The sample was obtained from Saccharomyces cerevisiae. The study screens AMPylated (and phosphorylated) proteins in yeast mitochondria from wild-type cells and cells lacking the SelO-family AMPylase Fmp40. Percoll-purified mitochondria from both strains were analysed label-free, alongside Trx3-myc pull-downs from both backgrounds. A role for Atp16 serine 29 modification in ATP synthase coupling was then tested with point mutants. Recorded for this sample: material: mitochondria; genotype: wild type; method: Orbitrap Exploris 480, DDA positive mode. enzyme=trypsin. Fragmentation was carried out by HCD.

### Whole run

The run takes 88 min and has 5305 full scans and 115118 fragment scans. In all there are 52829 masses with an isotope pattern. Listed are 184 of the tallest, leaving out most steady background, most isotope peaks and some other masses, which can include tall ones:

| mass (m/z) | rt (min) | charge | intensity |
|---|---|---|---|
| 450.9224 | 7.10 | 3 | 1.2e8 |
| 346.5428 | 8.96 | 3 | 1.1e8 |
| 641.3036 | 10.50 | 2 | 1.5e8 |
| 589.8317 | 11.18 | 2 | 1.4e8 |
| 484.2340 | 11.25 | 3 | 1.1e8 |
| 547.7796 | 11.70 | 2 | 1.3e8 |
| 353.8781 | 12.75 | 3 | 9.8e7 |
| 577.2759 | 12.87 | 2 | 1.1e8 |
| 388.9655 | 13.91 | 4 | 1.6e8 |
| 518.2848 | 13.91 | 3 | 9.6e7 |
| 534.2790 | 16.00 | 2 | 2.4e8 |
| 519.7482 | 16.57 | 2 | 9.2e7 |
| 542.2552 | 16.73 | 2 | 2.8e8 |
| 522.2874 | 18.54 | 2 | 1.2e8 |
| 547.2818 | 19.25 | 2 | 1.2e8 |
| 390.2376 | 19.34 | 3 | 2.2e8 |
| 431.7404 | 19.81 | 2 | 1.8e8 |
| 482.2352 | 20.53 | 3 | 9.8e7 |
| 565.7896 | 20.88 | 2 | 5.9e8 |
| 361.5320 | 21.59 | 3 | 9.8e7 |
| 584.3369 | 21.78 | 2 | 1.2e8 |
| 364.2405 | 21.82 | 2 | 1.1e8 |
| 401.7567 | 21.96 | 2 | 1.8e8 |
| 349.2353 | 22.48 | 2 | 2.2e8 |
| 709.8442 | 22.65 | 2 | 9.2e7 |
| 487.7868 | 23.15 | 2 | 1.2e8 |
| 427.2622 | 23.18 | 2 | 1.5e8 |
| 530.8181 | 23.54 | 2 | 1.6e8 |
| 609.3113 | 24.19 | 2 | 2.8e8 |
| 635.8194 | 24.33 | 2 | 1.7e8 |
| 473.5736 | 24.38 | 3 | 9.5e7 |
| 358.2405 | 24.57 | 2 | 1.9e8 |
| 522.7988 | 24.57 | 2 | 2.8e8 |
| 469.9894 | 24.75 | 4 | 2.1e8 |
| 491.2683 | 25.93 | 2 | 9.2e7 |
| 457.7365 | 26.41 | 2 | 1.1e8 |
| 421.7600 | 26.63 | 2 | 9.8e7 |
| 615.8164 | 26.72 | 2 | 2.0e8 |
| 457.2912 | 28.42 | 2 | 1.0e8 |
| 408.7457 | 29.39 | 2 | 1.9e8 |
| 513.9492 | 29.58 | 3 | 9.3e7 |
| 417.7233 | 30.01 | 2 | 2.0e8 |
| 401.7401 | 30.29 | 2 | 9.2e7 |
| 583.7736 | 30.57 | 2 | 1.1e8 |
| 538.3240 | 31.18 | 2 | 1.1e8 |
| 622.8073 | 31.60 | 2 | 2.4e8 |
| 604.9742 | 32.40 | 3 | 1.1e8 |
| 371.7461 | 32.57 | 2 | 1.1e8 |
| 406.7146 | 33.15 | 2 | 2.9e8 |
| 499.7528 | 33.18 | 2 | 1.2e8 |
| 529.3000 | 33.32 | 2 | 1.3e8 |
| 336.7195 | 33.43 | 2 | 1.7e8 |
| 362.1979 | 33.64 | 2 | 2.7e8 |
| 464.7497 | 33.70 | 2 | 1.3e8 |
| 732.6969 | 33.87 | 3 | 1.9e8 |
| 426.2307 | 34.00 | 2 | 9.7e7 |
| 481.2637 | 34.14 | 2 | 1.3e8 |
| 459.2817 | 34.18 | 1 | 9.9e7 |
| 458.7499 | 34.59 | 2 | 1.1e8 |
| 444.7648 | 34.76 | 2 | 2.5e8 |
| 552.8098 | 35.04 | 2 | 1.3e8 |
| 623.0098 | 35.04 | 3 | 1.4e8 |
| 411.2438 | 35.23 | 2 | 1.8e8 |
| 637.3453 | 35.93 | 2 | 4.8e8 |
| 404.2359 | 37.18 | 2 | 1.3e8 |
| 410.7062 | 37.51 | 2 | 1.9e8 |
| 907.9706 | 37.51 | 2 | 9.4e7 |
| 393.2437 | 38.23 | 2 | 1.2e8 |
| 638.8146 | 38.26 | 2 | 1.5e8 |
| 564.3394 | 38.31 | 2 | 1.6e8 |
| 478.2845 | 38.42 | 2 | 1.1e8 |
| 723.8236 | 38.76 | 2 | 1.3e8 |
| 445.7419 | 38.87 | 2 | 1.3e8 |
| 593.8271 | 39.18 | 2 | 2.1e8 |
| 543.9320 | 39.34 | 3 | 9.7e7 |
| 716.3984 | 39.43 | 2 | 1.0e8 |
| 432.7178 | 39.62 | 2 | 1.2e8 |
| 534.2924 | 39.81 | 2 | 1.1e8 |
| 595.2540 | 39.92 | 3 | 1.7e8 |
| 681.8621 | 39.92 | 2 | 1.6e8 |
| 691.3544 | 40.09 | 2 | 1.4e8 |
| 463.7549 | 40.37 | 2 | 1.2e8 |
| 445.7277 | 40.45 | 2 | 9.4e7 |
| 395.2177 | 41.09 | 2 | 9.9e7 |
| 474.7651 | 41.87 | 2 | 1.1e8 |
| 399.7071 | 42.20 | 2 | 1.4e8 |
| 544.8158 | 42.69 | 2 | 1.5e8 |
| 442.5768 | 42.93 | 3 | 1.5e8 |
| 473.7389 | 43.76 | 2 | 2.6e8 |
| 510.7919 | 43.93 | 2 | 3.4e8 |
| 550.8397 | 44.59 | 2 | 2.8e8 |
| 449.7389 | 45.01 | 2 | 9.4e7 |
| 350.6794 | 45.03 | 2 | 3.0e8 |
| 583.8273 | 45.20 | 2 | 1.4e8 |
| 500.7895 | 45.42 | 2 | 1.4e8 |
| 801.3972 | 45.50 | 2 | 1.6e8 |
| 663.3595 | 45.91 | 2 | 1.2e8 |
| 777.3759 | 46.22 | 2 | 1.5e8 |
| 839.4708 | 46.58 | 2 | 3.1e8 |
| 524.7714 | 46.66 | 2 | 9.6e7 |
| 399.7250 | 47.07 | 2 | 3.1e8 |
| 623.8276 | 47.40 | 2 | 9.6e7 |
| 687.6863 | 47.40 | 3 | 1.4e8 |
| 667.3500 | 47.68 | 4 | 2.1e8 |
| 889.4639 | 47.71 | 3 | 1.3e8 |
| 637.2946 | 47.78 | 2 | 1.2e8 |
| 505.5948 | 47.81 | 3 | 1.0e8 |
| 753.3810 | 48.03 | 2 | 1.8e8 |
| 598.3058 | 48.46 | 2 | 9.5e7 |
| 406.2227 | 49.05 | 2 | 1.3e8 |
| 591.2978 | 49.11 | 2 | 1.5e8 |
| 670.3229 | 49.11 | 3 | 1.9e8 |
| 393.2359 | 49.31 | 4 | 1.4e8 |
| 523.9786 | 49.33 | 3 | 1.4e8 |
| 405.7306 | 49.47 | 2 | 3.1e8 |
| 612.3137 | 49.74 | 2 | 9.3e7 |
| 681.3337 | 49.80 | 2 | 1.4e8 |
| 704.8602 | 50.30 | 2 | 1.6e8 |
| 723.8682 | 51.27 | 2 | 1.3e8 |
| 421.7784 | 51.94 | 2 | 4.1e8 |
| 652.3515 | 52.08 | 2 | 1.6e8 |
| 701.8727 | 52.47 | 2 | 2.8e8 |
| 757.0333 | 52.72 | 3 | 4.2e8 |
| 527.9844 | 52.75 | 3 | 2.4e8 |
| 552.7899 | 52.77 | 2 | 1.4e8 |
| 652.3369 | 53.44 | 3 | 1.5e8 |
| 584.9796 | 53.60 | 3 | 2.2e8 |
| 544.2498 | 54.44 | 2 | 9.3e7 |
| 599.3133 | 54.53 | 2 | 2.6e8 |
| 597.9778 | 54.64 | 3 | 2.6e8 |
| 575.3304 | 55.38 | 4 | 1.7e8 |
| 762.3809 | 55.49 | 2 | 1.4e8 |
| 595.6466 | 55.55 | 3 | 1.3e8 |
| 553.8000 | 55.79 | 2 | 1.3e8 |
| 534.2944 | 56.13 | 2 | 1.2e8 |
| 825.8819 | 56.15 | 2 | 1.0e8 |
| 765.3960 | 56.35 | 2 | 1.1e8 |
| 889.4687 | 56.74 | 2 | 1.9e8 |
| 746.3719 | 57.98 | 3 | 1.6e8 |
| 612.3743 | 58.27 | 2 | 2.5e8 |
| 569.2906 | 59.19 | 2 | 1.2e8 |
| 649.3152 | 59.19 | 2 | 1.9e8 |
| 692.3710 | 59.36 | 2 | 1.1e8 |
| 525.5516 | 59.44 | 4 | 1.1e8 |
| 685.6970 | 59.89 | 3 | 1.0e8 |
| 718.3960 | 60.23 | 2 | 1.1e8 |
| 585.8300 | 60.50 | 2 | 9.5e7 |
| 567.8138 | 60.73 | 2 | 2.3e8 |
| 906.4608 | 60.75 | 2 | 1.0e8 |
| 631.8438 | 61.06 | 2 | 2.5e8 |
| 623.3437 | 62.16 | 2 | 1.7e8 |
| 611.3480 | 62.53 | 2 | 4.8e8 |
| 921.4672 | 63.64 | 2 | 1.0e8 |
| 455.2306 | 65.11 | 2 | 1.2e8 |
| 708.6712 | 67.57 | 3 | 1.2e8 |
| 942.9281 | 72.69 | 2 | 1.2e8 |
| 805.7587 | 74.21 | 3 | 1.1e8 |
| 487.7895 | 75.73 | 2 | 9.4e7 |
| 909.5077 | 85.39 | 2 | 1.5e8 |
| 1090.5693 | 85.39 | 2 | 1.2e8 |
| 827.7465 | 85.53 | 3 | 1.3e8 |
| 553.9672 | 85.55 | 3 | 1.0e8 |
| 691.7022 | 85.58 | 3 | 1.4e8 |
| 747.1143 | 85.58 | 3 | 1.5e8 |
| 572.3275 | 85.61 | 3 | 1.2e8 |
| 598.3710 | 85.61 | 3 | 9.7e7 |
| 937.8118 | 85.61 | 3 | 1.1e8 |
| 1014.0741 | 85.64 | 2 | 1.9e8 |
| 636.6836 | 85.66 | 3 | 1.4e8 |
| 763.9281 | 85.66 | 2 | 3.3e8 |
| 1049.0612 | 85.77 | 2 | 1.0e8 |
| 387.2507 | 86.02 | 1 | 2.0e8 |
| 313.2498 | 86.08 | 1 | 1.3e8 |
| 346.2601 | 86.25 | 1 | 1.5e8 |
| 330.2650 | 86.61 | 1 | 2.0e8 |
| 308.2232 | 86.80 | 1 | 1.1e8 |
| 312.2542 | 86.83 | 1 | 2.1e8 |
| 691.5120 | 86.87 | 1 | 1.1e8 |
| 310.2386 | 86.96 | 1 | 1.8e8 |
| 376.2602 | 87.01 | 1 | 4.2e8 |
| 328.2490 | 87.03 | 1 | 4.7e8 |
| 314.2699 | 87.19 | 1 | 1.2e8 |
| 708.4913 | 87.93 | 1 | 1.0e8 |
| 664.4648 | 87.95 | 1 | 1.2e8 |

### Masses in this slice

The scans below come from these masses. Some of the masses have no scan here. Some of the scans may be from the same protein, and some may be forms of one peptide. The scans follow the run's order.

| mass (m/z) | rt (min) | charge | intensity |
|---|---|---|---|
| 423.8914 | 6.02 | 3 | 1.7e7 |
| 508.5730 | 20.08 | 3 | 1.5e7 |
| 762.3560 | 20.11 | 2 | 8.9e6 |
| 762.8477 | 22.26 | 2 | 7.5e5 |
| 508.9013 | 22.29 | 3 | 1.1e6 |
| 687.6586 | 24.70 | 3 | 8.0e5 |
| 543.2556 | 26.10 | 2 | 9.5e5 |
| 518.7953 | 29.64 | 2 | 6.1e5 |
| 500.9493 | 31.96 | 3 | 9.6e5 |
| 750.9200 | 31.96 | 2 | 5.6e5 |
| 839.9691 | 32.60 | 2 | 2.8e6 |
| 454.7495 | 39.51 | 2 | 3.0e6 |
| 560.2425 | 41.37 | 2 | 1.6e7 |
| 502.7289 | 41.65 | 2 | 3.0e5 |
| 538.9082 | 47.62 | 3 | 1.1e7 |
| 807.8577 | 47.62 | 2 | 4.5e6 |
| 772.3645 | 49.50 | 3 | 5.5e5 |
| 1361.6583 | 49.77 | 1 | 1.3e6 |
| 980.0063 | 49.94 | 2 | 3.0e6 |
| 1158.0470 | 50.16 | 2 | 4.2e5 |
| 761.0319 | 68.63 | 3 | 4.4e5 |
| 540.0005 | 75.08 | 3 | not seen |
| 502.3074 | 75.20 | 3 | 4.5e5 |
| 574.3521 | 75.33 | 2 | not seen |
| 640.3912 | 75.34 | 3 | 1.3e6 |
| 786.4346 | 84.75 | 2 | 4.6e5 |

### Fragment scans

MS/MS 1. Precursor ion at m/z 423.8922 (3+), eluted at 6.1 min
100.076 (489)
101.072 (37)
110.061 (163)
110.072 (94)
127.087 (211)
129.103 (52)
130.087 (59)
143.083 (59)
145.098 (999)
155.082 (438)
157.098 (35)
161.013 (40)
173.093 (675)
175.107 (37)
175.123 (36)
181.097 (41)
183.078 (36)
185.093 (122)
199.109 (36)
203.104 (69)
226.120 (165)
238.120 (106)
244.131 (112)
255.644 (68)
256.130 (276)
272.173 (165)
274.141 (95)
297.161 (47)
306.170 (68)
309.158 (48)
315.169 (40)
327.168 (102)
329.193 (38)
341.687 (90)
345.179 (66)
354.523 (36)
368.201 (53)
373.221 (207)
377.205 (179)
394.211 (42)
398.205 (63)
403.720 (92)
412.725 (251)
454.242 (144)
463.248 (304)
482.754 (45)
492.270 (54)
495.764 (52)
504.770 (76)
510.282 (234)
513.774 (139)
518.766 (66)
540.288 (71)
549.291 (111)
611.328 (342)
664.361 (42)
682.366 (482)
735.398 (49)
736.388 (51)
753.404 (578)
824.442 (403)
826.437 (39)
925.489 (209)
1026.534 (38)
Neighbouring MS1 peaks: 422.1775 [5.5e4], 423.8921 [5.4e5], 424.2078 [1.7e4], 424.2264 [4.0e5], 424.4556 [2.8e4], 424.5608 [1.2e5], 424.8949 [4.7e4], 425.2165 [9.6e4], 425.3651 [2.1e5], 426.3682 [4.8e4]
Suggested sequence: KDTQRIYAM[+15.9949]K (prob. 0.55)
Protein: Serine/threonine-protein kinase SCH9 (SCH9, P11792), if the peptide is right
Peaks accounted for:
b3^2: 173.09
b5-H2O: 611.33
y7^2: 463.25
y7: 925.49
b2-H2O: 226.12
y8^2: 513.77
b2: 244.13
b3-H2O: 327.17
y8-H2O^2: 504.77
b5-H2O^2: 306.17
b3: 345.18
y1-NH3: 130.09
y1-H2O: 129.10
b5^2: 315.17
y8: 1026.53
imm(Q): 101.07

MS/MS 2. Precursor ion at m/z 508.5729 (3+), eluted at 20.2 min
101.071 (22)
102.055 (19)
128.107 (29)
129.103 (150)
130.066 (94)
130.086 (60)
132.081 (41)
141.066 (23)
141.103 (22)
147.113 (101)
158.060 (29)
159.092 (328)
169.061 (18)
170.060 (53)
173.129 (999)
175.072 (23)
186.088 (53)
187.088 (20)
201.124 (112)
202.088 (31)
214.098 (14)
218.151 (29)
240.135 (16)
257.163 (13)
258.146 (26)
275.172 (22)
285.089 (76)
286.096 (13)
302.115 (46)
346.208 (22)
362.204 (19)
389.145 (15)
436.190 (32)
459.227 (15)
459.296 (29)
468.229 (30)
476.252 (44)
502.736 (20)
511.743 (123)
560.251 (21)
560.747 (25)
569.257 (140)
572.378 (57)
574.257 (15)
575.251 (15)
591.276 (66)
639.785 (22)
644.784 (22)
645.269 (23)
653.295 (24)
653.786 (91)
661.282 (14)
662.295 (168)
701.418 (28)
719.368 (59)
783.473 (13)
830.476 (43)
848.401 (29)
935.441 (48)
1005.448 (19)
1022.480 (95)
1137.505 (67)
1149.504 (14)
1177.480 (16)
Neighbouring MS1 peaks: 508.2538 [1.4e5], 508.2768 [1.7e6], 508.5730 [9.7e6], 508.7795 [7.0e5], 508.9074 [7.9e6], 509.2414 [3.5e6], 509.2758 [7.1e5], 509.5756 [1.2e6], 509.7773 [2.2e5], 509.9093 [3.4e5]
Suggested sequence: SLWDSSEKDNSQK (prob. 0.99)
Protein: Succinate dehydrogenase [ubiquinone] cytochrome b small subunit, mitochondrial (SDH4, P37298)
Peaks accounted for:
a2: 173.13
imm(W): 159.09
y11^2: 662.30
y1-H2O: 129.10
y10^2: 569.26
y9^2: 511.74
b2: 201.12
y1: 147.11
y9: 1022.48
y11-NH3^2: 653.79
y10: 1137.51
y5: 591.28
y1-NH3: 130.09
y6: 719.37
y8: 935.44
int WD: 302.12
y4: 476.25
y8^2: 468.23
y2-NH3: 258.15
y10-NH3^2: 560.75
y11-H2O^2: 653.30
int SS: 175.07
imm(Q): 101.07
y2: 275.17
y10-H2O^2: 560.25
y9-H2O^2: 502.74
imm(E): 102.06
y9-NH3: 1005.45
y3: 362.20
int WDS: 389.15
y4-NH3: 459.23
y2-H2O: 257.16
Apparently also in the isolation window: ANEELLQAK (2+, m/z 508.28): b2 186.09, y2 218.15, y3 346.21, y4 459.30, y5 572.38, y6 701.42

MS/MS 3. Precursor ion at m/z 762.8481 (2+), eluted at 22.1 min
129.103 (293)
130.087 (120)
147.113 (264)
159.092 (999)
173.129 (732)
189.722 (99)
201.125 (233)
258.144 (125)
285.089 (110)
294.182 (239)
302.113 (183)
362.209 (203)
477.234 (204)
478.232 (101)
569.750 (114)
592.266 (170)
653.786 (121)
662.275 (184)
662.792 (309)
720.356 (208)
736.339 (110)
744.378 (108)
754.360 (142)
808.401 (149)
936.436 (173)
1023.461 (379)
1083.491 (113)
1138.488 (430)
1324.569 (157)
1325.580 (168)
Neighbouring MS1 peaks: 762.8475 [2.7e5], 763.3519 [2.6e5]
Compared with scan 2, the neutral mass is about 0.98 Da heavier. Recurring here: that scan's b2, y1 and y3. Moved by the same mass: scan 2's y4 to 477.23, y5 to 592.27, y6 to 720.36, y8 to 936.44, y9 to 1023.46.
Suggested sequence: SLWDSSEKDN[+0.9840]SQK (prob. 0.98)
Protein: Succinate dehydrogenase [ubiquinone] cytochrome b small subunit, mitochondrial (SDH4, P37298)
Peaks accounted for:
imm(W): 159.09
a2: 173.13
y10: 1138.49
y9: 1023.46
y11^2: 662.79
y1-H2O: 129.10
y1: 147.11
b2: 201.13
y6: 720.36
y4: 477.23
y3: 362.21
int WD: 302.11
y8: 936.44
y5: 592.27
y11 M+1: 1325.58
y11: 1324.57
y2-NH3: 258.14
y11-H2O^2: 653.79
y1-NH3: 130.09
y10^2: 569.75

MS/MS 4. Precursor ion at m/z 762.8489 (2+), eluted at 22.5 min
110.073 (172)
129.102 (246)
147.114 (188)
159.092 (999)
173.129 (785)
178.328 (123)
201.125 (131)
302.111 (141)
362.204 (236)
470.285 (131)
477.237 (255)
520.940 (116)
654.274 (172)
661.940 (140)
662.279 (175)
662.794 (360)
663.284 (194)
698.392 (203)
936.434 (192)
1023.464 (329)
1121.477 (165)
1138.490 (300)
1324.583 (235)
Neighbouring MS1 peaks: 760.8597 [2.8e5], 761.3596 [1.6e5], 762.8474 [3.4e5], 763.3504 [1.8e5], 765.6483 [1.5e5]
Same precursor as scan 3 and at about the same time. Recurring here: that scan's y1, y3, y4, y8, y9, y10, y11 and y11^2.
Suggested sequence: SLWDSSEKDN[+0.9840]SQK (prob. 0.98)
Protein: Succinate dehydrogenase [ubiquinone] cytochrome b small subunit, mitochondrial (SDH4, P37298)
Peaks accounted for:
imm(W): 159.09
a2: 173.13
y11^2: 662.79
y9: 1023.46
y10: 1138.49
y4: 477.24
y1-H2O: 129.10
y3: 362.20
y11: 1324.58
y8: 936.43
y1: 147.11
y11-NH3^2: 654.27
y10-NH3: 1121.48
b2: 201.13

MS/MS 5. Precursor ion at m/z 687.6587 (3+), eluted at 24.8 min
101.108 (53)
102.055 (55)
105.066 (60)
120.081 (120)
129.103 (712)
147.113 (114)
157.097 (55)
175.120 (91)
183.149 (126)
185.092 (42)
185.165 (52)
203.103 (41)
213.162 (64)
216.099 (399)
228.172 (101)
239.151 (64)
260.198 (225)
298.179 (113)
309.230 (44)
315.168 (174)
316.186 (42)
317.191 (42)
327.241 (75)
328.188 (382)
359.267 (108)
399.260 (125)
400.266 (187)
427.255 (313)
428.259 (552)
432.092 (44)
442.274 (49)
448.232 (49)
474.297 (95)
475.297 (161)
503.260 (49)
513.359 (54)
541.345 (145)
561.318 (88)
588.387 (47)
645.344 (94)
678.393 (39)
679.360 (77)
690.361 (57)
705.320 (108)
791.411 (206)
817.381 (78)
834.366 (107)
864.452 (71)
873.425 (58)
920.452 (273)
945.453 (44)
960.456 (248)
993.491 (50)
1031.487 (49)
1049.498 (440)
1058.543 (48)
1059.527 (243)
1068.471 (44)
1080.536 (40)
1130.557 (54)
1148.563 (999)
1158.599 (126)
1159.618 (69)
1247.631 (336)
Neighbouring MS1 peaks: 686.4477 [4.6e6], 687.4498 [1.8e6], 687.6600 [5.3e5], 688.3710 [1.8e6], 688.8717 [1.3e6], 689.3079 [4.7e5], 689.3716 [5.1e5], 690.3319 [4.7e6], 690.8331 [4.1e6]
Suggested sequence: VRPPVEGEESFESDQAER (prob. 0.90)
Protein: Alanine aminotransferase, mitochondrial (ALT1, P52893)
Peaks accounted for:
b2-NH3^2: 120.08
y6: 705.32
y7: 834.37
y1: 175.12
b8: 864.45
b2-NH3: 239.15
imm(E): 102.06
b9: 993.49
y4: 503.26
y9: 1068.47
b10: 1080.54
b6: 678.39

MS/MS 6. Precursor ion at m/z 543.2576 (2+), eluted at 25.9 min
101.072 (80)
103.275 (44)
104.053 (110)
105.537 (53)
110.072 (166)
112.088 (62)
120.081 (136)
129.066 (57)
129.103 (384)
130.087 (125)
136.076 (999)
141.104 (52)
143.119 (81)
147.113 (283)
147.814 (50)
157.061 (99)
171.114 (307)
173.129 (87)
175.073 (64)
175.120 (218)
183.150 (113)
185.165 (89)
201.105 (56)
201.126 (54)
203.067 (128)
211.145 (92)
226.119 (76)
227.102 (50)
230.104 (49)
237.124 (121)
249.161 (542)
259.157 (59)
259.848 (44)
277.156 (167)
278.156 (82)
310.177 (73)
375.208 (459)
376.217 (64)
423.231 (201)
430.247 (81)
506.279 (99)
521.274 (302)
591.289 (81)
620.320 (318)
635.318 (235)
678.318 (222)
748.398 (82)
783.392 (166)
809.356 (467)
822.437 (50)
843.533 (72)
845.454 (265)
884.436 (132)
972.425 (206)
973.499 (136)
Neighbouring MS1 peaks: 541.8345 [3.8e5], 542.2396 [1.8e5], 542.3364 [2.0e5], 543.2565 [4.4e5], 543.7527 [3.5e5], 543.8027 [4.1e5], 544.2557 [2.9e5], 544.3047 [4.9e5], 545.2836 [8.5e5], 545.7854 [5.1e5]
Suggested sequence: LYMSSEPMK (prob. 0.99)
Protein: Protein MSS2, mitochondrial (MSS2, P40990)
Peaks accounted for:
imm(Y): 136.08
a2: 249.16
y7: 809.36
y3: 375.21
y1-H2O: 129.10
y1: 147.11
y6: 678.32
y8: 972.43
b2: 277.16
y1-NH3: 130.09
imm(M): 104.05
int SS-H2O: 157.06
y2: 278.16
y5: 591.29
int SS: 175.07
int EP: 227.10
Apparently also in the isolation window: SDTYNSIMR (2+, m/z 543.75): y1 175.12, b2 203.07, y4 506.28, y5 620.32, y6 783.39, y7 884.44

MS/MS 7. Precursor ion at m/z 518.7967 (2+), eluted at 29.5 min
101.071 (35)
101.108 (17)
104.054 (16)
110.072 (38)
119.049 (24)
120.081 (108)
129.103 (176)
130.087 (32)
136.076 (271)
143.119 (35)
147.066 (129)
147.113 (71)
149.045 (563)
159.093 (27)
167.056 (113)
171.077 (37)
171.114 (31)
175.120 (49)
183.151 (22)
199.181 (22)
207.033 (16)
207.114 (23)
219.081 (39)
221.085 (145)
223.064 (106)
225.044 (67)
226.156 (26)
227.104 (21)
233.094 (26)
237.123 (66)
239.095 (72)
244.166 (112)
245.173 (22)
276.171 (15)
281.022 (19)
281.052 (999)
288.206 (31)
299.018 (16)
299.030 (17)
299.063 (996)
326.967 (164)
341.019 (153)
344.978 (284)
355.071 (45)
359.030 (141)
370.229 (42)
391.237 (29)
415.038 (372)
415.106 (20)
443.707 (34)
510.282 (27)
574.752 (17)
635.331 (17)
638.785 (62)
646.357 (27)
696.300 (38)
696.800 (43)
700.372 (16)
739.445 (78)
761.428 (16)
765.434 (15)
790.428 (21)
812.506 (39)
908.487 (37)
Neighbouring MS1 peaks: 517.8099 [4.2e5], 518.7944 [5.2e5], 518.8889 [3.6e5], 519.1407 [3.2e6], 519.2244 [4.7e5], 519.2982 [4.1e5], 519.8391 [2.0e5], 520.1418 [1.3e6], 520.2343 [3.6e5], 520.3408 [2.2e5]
Suggested sequence: KFQEIFPK (prob. 0.90)
Protein: Protein MSS2, mitochondrial (MSS2, P40990)
Peaks accounted for:
y1-H2O: 129.10
y2: 244.17
imm(F): 120.08
y1: 147.11
y7: 908.49
imm(Q): 101.07
y1-NH3: 130.09
y3: 391.24
precursor-NH3^2: 510.28
b5: 646.36
y2-H2O: 226.16
a1: 101.11
y6: 761.43
b2: 276.17

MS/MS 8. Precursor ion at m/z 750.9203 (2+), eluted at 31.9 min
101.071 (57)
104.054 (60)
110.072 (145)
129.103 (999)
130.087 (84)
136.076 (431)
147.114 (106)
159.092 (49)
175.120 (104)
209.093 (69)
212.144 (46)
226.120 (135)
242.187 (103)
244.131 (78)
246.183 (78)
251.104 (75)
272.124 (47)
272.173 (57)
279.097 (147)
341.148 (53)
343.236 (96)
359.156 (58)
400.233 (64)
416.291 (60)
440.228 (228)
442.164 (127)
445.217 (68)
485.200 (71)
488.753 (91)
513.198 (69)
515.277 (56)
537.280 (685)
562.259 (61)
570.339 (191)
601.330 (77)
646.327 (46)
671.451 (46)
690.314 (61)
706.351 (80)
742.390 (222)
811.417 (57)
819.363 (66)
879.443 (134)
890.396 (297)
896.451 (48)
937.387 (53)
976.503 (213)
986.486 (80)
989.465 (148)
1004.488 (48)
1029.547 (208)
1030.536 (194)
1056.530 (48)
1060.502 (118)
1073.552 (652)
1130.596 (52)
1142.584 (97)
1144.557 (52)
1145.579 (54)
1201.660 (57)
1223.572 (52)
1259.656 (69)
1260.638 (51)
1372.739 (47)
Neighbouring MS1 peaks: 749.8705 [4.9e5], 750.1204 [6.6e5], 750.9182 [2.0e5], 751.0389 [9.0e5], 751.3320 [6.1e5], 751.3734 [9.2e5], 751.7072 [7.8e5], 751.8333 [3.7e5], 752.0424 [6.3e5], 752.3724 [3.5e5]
Suggested sequence: KLETENDGVVGLVK (prob. 0.99)
Protein: Succinate dehydrogenase [ubiquinone] cytochrome b small subunit, mitochondrial (SDH4, P37298)
Peaks accounted for:
y1-H2O: 129.10
y10: 1029.55
y1: 147.11
b2: 242.19
b11: 1142.58
a3: 343.24
y1-NH3: 130.09
b9: 986.49
y2: 246.18
b5: 601.33
y12: 1259.66
y4: 416.29
y10^2: 515.28
y11: 1130.60
y13: 1372.74
y7: 671.45

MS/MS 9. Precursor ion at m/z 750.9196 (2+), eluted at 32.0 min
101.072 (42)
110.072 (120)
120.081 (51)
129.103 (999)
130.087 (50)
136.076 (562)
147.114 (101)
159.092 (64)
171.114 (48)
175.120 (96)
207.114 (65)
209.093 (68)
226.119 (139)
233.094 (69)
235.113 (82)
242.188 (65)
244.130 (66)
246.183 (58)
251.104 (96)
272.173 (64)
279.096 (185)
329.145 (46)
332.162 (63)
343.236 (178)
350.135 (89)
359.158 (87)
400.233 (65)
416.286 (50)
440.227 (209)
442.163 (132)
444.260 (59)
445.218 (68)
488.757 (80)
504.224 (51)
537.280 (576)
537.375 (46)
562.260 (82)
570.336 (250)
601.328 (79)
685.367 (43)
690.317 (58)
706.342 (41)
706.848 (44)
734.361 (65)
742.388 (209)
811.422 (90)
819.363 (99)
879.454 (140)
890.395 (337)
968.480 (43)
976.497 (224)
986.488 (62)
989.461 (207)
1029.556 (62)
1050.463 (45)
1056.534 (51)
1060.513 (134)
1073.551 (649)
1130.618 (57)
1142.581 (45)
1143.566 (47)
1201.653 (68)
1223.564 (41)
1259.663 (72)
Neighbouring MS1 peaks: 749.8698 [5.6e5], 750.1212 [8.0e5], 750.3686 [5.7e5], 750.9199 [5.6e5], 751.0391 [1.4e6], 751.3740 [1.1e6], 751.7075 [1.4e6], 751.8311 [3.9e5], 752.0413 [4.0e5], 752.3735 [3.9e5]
The same precursor as scan 8 and at about the same time. Shared peaks include scan 8's b9, b11, y1, y2, y4, y10, y11 and y12.
Suggested sequence: KLETENDGVVGLVK (prob. 0.90)
Protein: Succinate dehydrogenase [ubiquinone] cytochrome b small subunit, mitochondrial (SDH4, P37298)
Peaks accounted for:
y1-H2O: 129.10
a3: 343.24
y1: 147.11
b5: 601.33
y12: 1259.66
b2: 242.19
y10: 1029.56
b9: 986.49
y2: 246.18
y11: 1130.62
y4: 416.29
y1-NH3: 130.09
b11: 1142.58
b9-H2O: 968.48

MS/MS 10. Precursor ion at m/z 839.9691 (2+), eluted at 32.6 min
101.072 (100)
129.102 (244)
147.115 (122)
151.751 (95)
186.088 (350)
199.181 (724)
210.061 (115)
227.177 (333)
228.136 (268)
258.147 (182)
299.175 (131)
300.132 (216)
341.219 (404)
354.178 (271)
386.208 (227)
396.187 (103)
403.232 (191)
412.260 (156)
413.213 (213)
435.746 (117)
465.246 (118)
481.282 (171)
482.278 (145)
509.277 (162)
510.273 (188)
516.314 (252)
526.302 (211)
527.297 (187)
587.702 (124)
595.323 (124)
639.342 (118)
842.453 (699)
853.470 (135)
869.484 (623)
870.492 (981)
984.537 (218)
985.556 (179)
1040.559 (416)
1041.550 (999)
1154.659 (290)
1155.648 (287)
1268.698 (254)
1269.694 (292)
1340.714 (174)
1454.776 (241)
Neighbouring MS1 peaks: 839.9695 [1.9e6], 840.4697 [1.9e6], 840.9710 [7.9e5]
Suggested sequence: IINANIGNPQQLQQK (prob. 0.99)
Protein: Alanine aminotransferase, mitochondrial (ALT1, P52893)
Peaks accounted for:
a2: 199.18
y7: 869.48
y9: 1040.56
b3: 341.22
b2: 227.18
int PQQ: 354.18
y4: 516.31
y1-H2O: 129.10
y3-NH3: 386.21
int NAN: 300.13
b5: 526.30
y3: 403.23
y2-NH3: 258.15
b5-NH3: 509.28
b4: 412.26
int INA: 299.18
int PQQLQ: 595.32
y1: 147.12
imm(Q): 101.07

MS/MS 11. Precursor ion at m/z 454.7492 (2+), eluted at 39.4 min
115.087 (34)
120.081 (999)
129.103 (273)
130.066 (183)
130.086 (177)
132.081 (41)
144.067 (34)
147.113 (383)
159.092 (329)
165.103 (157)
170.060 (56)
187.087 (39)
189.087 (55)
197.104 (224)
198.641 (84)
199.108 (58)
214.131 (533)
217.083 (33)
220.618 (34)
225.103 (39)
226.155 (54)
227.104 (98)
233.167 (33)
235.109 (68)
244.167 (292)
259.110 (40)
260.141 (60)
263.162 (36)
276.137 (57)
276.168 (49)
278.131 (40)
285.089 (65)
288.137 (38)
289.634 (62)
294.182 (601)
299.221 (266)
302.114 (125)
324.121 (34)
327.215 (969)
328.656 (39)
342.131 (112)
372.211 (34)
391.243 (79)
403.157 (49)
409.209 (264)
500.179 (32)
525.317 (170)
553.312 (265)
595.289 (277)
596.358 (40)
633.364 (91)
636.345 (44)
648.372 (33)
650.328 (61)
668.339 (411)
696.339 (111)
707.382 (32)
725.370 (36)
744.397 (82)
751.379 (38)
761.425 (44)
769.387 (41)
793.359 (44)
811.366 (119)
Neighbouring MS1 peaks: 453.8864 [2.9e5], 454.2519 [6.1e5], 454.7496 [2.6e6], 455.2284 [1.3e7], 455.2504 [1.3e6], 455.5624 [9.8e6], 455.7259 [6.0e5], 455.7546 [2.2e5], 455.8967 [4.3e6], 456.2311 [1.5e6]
Compared with scan 7, the neutral mass is about 128.10 Da lighter. The peaks in common include scan 7's y1, y2 and y6.
Suggested sequence: FQEIFPK (prob. 0.98)
Protein: Protein MSS2, mitochondrial (MSS2, P40990)
Peaks accounted for:
imm(F): 120.08
y1: 147.11
y2: 244.17
y1-H2O: 129.10
y1-NH3: 130.09
y5: 633.36
y6-NH3: 744.40
b2: 276.14
y2-H2O: 226.16
y6: 761.43
b2-NH3: 259.11
y6-H2O^2: 372.21

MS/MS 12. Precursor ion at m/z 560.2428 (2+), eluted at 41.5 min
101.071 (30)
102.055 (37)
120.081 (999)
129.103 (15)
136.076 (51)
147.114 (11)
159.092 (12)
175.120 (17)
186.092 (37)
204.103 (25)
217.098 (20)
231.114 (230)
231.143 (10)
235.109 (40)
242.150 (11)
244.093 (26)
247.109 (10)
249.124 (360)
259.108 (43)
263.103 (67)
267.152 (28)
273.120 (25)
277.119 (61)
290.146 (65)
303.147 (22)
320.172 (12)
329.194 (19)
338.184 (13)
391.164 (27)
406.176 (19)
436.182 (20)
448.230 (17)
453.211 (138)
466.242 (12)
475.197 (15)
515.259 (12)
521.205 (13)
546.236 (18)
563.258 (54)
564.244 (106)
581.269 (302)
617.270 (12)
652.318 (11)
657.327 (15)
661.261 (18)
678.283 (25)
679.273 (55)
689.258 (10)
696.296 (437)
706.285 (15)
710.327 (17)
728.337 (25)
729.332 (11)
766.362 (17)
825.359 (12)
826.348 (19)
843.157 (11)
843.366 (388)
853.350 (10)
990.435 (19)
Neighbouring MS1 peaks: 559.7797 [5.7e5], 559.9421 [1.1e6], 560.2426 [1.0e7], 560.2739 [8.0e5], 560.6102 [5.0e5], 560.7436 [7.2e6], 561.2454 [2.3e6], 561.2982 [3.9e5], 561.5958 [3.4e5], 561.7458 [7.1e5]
Suggested sequence: EFFDQYRD (prob. 0.99)
Protein: Alanine aminotransferase, mitochondrial (ALT1, P52893)
Peaks accounted for:
imm(F): 120.08
y5: 696.30
y6: 843.37
a2: 249.12
y4: 581.27
y3: 453.21
y4-NH3: 564.24
int FD: 263.10
y2: 290.15
b2: 277.12
y5-NH3: 679.27
y4-H2O: 563.26
imm(Y): 136.08
b2-H2O: 259.11
int FD-CO: 235.11
a1: 102.06
imm(Q): 101.07
int FDQ: 391.16
int DQ: 244.09
y5-H2O: 678.28
y2-NH3: 273.12
y3-NH3: 436.18
b3-H2O: 406.18
y7: 990.44
int QYR: 448.23
b4-H2O: 521.21
int YR: 320.17
y6-H2O: 825.36

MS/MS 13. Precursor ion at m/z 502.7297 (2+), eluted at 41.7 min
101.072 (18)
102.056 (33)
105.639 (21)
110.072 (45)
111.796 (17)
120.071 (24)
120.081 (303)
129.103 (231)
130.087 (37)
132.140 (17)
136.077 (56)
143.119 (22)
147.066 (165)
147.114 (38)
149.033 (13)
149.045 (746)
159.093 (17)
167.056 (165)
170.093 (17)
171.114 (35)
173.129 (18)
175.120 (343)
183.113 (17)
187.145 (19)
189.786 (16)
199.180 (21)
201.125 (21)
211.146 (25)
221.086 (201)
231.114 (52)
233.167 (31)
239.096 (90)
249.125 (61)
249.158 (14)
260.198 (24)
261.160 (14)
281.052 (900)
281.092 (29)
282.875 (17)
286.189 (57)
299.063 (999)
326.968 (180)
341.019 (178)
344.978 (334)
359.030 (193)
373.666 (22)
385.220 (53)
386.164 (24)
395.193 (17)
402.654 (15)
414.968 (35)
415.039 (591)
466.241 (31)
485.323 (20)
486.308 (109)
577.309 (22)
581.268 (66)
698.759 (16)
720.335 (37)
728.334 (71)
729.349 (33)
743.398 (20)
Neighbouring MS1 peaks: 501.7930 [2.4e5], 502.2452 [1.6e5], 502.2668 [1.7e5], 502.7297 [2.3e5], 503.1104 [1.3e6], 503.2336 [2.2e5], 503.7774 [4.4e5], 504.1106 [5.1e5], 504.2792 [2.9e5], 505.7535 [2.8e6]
Compared with scan 12, this peptide measures about 115.03 Da lighter. Moved by the same mass: scan 12's y2 to 175.12 (y1 here), y4 to 466.24 (y3 here), y5 to 581.27 (y4 here), y6 to 728.33 (y5 here).
Suggested sequence: EFFDQYR (prob. 0.90)
Protein: Alanine aminotransferase, mitochondrial (ALT1, P52893)
Peaks accounted for:
y1: 175.12
imm(F): 120.08
y5: 728.33
y4: 581.27
a2: 249.13
imm(Y): 136.08
a1: 102.06
y3: 466.24
imm(Q): 101.07

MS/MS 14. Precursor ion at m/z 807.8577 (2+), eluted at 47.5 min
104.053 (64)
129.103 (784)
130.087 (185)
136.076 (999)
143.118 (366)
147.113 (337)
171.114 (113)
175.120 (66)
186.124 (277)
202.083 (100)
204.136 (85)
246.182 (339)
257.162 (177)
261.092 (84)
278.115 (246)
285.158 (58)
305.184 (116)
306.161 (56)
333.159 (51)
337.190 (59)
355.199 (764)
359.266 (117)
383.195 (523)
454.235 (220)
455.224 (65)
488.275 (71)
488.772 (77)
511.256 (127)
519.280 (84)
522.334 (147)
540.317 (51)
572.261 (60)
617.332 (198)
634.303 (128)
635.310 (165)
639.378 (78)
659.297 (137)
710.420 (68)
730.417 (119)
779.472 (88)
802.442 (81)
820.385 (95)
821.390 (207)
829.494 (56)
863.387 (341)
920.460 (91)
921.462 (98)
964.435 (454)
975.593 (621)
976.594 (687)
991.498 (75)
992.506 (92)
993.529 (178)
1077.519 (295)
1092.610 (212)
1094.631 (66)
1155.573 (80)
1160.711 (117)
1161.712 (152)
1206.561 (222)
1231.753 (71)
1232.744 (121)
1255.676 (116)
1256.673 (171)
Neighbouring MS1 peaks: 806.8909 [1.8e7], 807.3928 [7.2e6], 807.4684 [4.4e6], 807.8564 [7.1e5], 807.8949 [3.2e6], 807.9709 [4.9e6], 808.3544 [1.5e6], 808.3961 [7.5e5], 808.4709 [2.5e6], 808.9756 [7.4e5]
Suggested sequence: GGYMELTGFSHEMR (prob. 0.99)
Protein: Alanine aminotransferase, mitochondrial (ALT1, P52893)
Peaks accounted for:
imm(Y): 136.08
y8: 964.44
y7: 863.39
y9: 1077.52
b3: 278.12
y10: 1206.56
y5: 659.30
y1: 175.12
imm(M): 104.05
y4: 572.26
y2: 306.16

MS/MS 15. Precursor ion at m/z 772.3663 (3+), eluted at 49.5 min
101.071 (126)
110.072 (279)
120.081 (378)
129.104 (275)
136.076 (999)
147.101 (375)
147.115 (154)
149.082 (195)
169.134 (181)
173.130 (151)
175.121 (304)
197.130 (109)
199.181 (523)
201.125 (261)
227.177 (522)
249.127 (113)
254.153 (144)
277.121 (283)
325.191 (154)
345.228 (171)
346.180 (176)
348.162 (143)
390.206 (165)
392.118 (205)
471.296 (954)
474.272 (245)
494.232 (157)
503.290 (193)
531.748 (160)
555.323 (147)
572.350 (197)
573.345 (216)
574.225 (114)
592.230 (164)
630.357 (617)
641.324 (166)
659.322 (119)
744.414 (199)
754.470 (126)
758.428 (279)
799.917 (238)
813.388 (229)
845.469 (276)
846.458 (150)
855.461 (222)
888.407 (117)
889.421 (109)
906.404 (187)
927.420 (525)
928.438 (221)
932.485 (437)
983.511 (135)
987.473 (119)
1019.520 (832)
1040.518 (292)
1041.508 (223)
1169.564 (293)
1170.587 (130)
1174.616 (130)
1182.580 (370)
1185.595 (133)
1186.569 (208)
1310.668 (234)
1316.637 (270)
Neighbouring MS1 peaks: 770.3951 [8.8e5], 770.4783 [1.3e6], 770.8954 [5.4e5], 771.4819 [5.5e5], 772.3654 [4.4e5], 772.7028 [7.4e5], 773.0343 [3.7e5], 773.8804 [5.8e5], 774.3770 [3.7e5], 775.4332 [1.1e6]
Suggested sequence: SLM[+15.9949]EDIGGSVGAYSSSQGVEGIR (prob. 0.99)
Protein: Alanine aminotransferase, mitochondrial (ALT1, P52893)
Peaks accounted for:
imm(Y): 136.08
y10: 1019.52
y6: 630.36
y9: 932.49
y11: 1182.58
y1: 175.12
y7: 758.43
y8: 845.47
b2: 201.13
y4: 474.27
y5: 573.35
int M[+15.9949]ED: 392.12
b9: 906.40
y3: 345.23
b6-CH4SO: 641.32
b5: 592.23
a2: 173.13
y5-H2O: 555.32
b3: 348.16
imm(Q): 101.07
b5-H2O: 574.23

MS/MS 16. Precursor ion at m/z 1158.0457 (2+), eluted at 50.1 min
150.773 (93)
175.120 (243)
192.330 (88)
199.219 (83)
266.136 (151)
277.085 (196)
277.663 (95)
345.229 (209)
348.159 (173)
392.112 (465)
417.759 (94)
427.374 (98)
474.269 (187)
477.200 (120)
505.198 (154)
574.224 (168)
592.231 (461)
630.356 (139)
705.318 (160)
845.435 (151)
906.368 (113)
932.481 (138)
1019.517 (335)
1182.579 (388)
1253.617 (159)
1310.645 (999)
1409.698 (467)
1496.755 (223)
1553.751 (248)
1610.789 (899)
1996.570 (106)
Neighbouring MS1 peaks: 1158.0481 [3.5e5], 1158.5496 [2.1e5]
The same neutral mass as scan 15, in a different charge state. The peaks in common include that scan's b5, y1, y3, y4, y6, y9, y10 and y11.
Suggested sequence: SLM[+15.9949]EDIGGSVGAYSSSQGVEGIR (prob. 0.99)
Protein: Alanine aminotransferase, mitochondrial (ALT1, P52893)
Peaks accounted for:
y13: 1310.65
y17: 1610.79
y14: 1409.70
int M[+15.9949]ED: 392.11
b5: 592.23
y11: 1182.58
y10: 1019.52
y16: 1553.75
y1: 175.12
y15: 1496.76
y3: 345.23
int M[+15.9949]E: 277.09
y4: 474.27
b3: 348.16
b5-H2O: 574.22
b6: 705.32
y12: 1253.62
int LM[+15.9949]ED: 505.20
y8: 845.44
y6: 630.36
y9: 932.48
b4: 477.20

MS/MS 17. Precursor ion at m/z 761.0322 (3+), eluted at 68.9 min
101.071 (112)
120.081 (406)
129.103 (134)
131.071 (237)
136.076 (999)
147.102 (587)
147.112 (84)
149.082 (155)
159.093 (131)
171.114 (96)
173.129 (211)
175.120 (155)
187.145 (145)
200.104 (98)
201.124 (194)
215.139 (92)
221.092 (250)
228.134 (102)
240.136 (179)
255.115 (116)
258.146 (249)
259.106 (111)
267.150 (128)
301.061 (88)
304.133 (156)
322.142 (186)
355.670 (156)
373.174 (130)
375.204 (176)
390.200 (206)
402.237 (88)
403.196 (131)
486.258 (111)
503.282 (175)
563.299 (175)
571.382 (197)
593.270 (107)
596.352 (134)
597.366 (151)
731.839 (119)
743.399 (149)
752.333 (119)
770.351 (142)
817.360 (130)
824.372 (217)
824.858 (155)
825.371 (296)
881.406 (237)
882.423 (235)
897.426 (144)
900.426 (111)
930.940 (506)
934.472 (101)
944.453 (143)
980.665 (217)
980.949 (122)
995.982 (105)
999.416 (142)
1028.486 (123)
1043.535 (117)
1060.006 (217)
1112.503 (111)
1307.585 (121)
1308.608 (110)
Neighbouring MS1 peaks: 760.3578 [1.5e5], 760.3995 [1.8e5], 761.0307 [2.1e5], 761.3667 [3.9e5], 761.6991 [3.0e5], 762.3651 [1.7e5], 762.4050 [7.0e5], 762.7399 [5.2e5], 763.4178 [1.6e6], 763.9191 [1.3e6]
Suggested sequence: YGTVVIADEVYQENIFPGTK, carrying a calcium ion in place of two protons (+37.947 Da) at an undetermined site (prob. 0.40)
Protein: Alanine aminotransferase, mitochondrial (ALT1, P52893), if the peptide is right
Peaks accounted for:
imm(Y): 136.08
y16^2: 930.94
imm(F): 120.08
b2: 221.09
int GTV: 258.15
y15^2: 881.41
b3: 322.14
int GTV-H2O: 240.14
int NIF: 375.20
b3-H2O: 304.13
y14^2: 824.86
y1-H2O: 129.10
b4-H2O: 403.20
y12^2: 731.84
imm(Q): 101.07
y4: 402.24
y1: 147.11

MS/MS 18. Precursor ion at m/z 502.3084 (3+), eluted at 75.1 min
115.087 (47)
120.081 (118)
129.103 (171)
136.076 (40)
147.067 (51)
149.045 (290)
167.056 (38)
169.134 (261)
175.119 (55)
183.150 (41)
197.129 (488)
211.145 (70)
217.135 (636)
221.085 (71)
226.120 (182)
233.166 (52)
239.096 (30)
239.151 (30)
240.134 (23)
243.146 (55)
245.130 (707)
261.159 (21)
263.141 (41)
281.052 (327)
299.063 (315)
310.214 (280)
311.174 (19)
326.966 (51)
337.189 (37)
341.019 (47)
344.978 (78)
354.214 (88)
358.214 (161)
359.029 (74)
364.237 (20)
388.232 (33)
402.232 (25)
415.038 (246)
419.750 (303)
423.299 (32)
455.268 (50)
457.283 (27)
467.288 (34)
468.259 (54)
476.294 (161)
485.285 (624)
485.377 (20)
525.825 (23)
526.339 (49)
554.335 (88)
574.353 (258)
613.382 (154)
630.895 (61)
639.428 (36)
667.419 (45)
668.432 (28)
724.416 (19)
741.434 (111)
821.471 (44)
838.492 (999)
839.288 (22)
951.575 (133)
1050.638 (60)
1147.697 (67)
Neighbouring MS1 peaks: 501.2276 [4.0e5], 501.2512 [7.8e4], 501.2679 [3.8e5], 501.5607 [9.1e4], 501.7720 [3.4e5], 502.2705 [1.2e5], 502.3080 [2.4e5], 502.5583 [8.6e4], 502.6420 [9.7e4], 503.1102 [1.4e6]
Suggested sequence: PFLPVLPQKPGGVR (prob. 0.99)
Protein: Succinate dehydrogenase [ubiquinone] cytochrome b small subunit, mitochondrial (SDH4, P37298)
Peaks accounted for:
y8: 838.49
b2: 245.13
a2: 217.14
y5: 485.29
int PV: 197.13
y8^2: 419.75
int LPV: 310.21
int PV-CO: 169.13
y11^2: 574.35
int PQ: 226.12
b3: 358.21
y9^2: 476.29
y6: 613.38
y9: 951.58
imm(F): 120.08
y7: 741.43
int PQK: 354.21
b5: 554.34
int LP: 211.15
y11: 1147.70
y12^2: 630.90
y10: 1050.64
y1: 175.12
y5^2: 243.15
y5-NH3: 468.26
int FL-CO: 233.17
b4: 455.27
a5: 526.34
b6: 667.42
y8-NH3: 821.47
int LP-CO: 183.15
a6: 639.43
y4: 388.23
int LPVL: 423.30
int FLPV: 457.28
y10^2: 525.83
int FL: 261.16
int PGGV: 311.17
y7-NH3: 724.42

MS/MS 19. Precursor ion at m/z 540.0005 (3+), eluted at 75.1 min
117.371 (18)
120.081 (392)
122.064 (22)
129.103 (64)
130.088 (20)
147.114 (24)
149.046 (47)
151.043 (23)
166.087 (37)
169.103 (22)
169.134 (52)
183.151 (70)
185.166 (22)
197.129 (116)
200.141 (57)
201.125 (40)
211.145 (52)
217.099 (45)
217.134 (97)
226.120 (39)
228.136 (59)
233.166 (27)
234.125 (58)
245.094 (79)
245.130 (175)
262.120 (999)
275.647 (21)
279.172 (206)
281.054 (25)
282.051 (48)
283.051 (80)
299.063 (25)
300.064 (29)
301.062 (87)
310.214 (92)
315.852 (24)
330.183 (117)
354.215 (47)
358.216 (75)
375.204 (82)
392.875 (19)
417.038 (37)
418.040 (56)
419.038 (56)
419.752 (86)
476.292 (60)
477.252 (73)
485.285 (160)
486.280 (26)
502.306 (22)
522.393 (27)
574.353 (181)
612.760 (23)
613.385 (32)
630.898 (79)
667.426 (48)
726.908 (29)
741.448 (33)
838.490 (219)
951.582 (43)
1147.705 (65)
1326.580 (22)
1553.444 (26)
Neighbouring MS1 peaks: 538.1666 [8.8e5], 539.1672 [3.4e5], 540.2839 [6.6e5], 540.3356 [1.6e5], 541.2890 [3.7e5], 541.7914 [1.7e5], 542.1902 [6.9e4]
Against scan 18, this peptide measures about 113.08 Da heavier. Recurring here: scan 18's y7, y8, y8^2, y9, y9^2, y11, y11^2 and y12^2. Moved by the same mass: scan 18's b5 to 667.43 (b6 here).
Suggested sequence: IPFLPVLPQKPGGVR (prob. 0.99)
Protein: Succinate dehydrogenase [ubiquinone] cytochrome b small subunit, mitochondrial (SDH4, P37298)
Peaks accounted for:
imm(F): 120.08
y8: 838.49
y11^2: 574.35
y5: 485.29
int LPV: 310.21
y8^2: 419.75
y12^2: 630.90
b3: 358.22
a2: 183.15
y11: 1147.71
y9^2: 476.29
b2: 211.15
b6: 667.43
int PQK: 354.22
y9: 951.58
y7: 741.45
y6: 613.39
y14^3: 502.31

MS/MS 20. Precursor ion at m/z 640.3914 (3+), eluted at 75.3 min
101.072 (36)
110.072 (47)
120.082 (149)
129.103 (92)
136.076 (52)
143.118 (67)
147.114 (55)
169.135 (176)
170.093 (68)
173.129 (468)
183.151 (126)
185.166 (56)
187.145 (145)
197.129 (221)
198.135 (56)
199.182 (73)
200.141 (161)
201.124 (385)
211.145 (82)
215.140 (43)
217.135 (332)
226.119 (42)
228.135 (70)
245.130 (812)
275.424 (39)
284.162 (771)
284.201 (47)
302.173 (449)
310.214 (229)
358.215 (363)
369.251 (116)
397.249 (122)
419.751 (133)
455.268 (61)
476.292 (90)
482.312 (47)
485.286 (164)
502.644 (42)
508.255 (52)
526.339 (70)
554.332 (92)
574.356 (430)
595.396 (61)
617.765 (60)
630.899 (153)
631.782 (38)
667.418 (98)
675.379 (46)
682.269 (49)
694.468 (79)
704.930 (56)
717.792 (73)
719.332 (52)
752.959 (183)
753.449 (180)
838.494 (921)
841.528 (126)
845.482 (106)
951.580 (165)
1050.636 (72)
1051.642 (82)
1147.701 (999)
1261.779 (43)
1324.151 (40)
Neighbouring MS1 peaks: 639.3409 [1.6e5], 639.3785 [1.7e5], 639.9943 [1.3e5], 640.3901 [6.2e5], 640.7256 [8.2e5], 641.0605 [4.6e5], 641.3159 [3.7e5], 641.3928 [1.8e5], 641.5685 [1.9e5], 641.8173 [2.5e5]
Against scan 19, this peptide measures about 301.17 Da heavier. Recurring here: that scan's y5, y8, y8^2, y9, y9^2, y11, y11^2 and y12^2.
Suggested sequence: SLTIPFLPVLPQKPGGVR (prob. 0.99)
Protein: Succinate dehydrogenase [ubiquinone] cytochrome b small subunit, mitochondrial (SDH4, P37298)
Peaks accounted for:
y11: 1147.70
y8: 838.49
int PF: 245.13
b3-H2O: 284.16
a2: 173.13
b3: 302.17
y11^2: 574.36
b2: 201.12
int IPF: 358.22
int PF-CO: 217.14
int LPV: 310.21
int PV: 197.13
y14^2: 752.96
int PV-CO: 169.14
y9: 951.58
y5: 485.29
y12^2: 630.90
imm(F): 120.08
int LT-CO: 187.15
y8^2: 419.75
int IP-CO: 183.15
b4-H2O: 397.25
int PFLPVL: 667.42
y9^2: 476.29
int IP: 211.15
y10 M+1: 1051.64
y10: 1050.64
int PFLP: 455.27
int PV M+1: 198.14
int LT: 215.14
int PQ: 226.12
imm(Q): 101.07

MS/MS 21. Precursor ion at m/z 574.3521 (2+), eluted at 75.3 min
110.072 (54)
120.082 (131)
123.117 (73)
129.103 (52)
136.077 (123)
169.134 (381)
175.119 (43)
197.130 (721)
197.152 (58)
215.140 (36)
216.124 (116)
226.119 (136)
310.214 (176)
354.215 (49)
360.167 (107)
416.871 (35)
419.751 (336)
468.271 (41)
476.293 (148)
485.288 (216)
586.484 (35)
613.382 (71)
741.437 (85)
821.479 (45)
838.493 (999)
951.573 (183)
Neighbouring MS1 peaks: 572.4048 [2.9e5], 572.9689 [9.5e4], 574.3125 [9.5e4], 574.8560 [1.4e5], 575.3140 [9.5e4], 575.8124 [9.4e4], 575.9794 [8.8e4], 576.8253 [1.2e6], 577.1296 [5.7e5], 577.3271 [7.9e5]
Against scan 18, this peptide measures about 357.21 Da lighter. The peaks in common include that scan's y1, y5, y6, y7, y8, y8^2, y9 and y9^2. Shifted by that mass: that scan's b6 to 310.21 (b3 here).
Suggested sequence: PVLPQKPGGVR (prob. 0.99)
Protein: Succinate dehydrogenase [ubiquinone] cytochrome b small subunit, mitochondrial (SDH4, P37298)
Peaks accounted for:
y8: 838.49
b2: 197.13
a2: 169.13
y8^2: 419.75
y5: 485.29
y9: 951.57
b3: 310.21
y9^2: 476.29
int PQ: 226.12
y7: 741.44
y6: 613.38
int PQK: 354.22
y1: 175.12

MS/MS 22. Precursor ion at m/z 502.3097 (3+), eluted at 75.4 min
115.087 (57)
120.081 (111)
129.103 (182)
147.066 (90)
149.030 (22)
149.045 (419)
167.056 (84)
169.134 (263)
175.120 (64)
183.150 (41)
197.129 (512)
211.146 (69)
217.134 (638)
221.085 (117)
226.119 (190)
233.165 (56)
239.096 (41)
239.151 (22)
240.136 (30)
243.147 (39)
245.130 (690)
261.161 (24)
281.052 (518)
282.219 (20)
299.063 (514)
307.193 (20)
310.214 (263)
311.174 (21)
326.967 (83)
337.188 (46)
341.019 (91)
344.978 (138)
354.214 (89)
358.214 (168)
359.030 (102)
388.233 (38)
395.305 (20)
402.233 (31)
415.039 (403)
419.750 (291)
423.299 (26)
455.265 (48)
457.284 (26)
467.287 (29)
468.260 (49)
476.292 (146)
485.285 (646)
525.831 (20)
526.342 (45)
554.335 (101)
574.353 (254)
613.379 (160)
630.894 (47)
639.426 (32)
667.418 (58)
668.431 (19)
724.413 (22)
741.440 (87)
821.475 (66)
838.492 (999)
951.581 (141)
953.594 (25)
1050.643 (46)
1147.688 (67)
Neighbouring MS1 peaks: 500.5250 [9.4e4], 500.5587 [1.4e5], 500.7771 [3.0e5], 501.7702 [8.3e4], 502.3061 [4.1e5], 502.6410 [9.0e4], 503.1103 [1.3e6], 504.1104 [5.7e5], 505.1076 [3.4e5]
Same precursor as scan 18 and at about the same time. Recurring here: that scan's y8^2, y9, y9^2, y10, y10^2, y11, y11^2 and y12^2.
Suggested sequence: PFLPVLPQKPGGVR (prob. 0.99)
Protein: Succinate dehydrogenase [ubiquinone] cytochrome b small subunit, mitochondrial (SDH4, P37298)
Peaks accounted for:
y8: 838.49
b2: 245.13
y5: 485.29
a2: 217.13
int PV: 197.13
y8^2: 419.75
int PV-CO: 169.13
int LPV: 310.21
y11^2: 574.35
int PQ: 226.12
b3: 358.21
y6: 613.38
y9^2: 476.29
y9: 951.58
imm(F): 120.08
b5: 554.34
int PQK: 354.21
y7: 741.44
int LP: 211.15
y11: 1147.69
y1: 175.12
b6: 667.42
int FL-CO: 233.17
y5-NH3: 468.26
b4: 455.27
y12^2: 630.89
y10: 1050.64
a5: 526.34
int LP-CO: 183.15
y5^2: 243.15
y4: 388.23
a6: 639.43
int FLPV: 457.28
int LPVL: 423.30
int FL: 261.16
y7-NH3: 724.41
int PGGV: 311.17
y10^2: 525.83
y6^2: 307.19

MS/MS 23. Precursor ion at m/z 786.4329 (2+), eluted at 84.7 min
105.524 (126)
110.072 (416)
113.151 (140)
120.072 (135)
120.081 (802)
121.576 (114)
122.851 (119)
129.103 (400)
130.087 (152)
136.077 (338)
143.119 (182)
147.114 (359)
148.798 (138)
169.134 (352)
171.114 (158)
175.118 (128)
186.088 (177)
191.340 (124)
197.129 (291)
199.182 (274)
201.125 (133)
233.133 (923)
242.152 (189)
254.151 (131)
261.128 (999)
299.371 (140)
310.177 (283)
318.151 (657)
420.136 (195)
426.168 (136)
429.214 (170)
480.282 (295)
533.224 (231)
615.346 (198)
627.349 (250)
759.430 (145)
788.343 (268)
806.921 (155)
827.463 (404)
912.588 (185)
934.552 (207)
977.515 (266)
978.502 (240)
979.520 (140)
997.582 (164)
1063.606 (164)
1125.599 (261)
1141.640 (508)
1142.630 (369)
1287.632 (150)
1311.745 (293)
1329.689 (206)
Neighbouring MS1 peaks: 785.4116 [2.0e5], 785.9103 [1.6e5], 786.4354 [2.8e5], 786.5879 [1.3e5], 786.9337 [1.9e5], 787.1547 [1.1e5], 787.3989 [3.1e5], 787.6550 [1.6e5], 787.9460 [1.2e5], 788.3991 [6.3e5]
Suggested sequence: M[+15.9949]LGLGSAVSLFGIYK (prob. 0.99)
Protein: Succinate dehydrogenase [ubiquinone] cytochrome b small subunit, mitochondrial (SDH4, P37298)
Peaks accounted for:
b2: 261.13
a2: 233.13
imm(F): 120.08
b3: 318.15
y11: 1141.64
y7: 827.46
y1-H2O: 129.10
y1: 147.11
imm(Y): 136.08
y4: 480.28
y13: 1311.75
b2-CH4SO: 197.13
y2: 310.18
y5: 627.35
int LG-CO: 143.12
y9: 997.58
int LG: 171.11
y1-NH3: 130.09
int SL: 201.13
b3-CH4SO: 254.15

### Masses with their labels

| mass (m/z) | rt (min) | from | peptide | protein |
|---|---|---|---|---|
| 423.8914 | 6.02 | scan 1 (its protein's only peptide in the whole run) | KDTQRIYAM[+15.9949]K (uncertain) | SCH9, if the peptide is right (rests on one peptide) |
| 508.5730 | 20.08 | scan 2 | SLWDSSEKDNSQK | SDH4 |
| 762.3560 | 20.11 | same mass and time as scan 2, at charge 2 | SLWDSSEKDNSQK | SDH4 |
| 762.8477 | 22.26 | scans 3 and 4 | SLWDSSEKDN[+0.9840]SQK | SDH4 |
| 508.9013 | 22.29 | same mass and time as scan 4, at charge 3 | SLWDSSEKDN[+0.9840]SQK | SDH4 |
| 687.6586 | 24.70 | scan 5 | VRPPVEGEESFESDQAER | ALT1 |
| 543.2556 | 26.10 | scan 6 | LYMSSEPMK | MSS2 |
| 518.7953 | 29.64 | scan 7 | KFQEIFPK | MSS2 |
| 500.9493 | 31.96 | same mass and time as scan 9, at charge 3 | KLETENDGVVGLVK | SDH4 |
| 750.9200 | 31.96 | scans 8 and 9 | KLETENDGVVGLVK | SDH4 |
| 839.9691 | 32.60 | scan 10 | IINANIGNPQQLQQK | ALT1 |
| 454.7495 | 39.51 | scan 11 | FQEIFPK | MSS2 |
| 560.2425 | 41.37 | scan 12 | EFFDQYRD | ALT1 |
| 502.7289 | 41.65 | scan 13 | EFFDQYR | ALT1 |
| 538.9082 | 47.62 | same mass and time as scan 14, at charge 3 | GGYMELTGFSHEMR | ALT1 |
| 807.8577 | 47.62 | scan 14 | GGYMELTGFSHEMR | ALT1 |
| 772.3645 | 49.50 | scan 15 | SLM[+15.9949]EDIGGSVGAYSSSQGVEGIR | ALT1 |
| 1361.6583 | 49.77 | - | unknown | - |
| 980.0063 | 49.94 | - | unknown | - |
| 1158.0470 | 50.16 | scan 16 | SLM[+15.9949]EDIGGSVGAYSSSQGVEGIR | ALT1 |
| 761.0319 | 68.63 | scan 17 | YGTVVIADEVYQENIFPGTK, carrying a calcium ion in place of two protons (+37.947 Da) at an undetermined site (only a guess) | ALT1, if the peptide is right |
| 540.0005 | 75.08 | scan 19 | IPFLPVLPQKPGGVR | SDH4 |
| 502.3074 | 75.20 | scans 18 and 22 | PFLPVLPQKPGGVR | SDH4 |
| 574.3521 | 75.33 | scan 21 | PVLPQKPGGVR | SDH4 |
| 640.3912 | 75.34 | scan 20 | SLTIPFLPVLPQKPGGVR | SDH4 |
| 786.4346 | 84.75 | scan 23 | M[+15.9949]LGLGSAVSLFGIYK | SDH4 |

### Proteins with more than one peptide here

- Scans 2, 3, 4, 8, 9, 18, 19, 20, 21, 22 and 23: 7 peptides of Succinate dehydrogenase [ubiquinone] cytochrome b small subunit, mitochondrial (SDH4, P37298). These scans cover residues 31-48 and 136-176 of its 181 residues.
- Scans 5, 10, 12, 13, 14, 15 and 16: 6 peptides of Alanine aminotransferase, mitochondrial (ALT1, P52893). These scans cover residues 154-168, 209-231, 422-435, 460-477 and 585-592 of its 592 residues. Scan 17 may belong here too.
- Scans 6, 7 and 11: 3 peptides of Protein MSS2, mitochondrial (MSS2, P40990). These scans cover residues 17-24 and 238-246 of its 351 residues.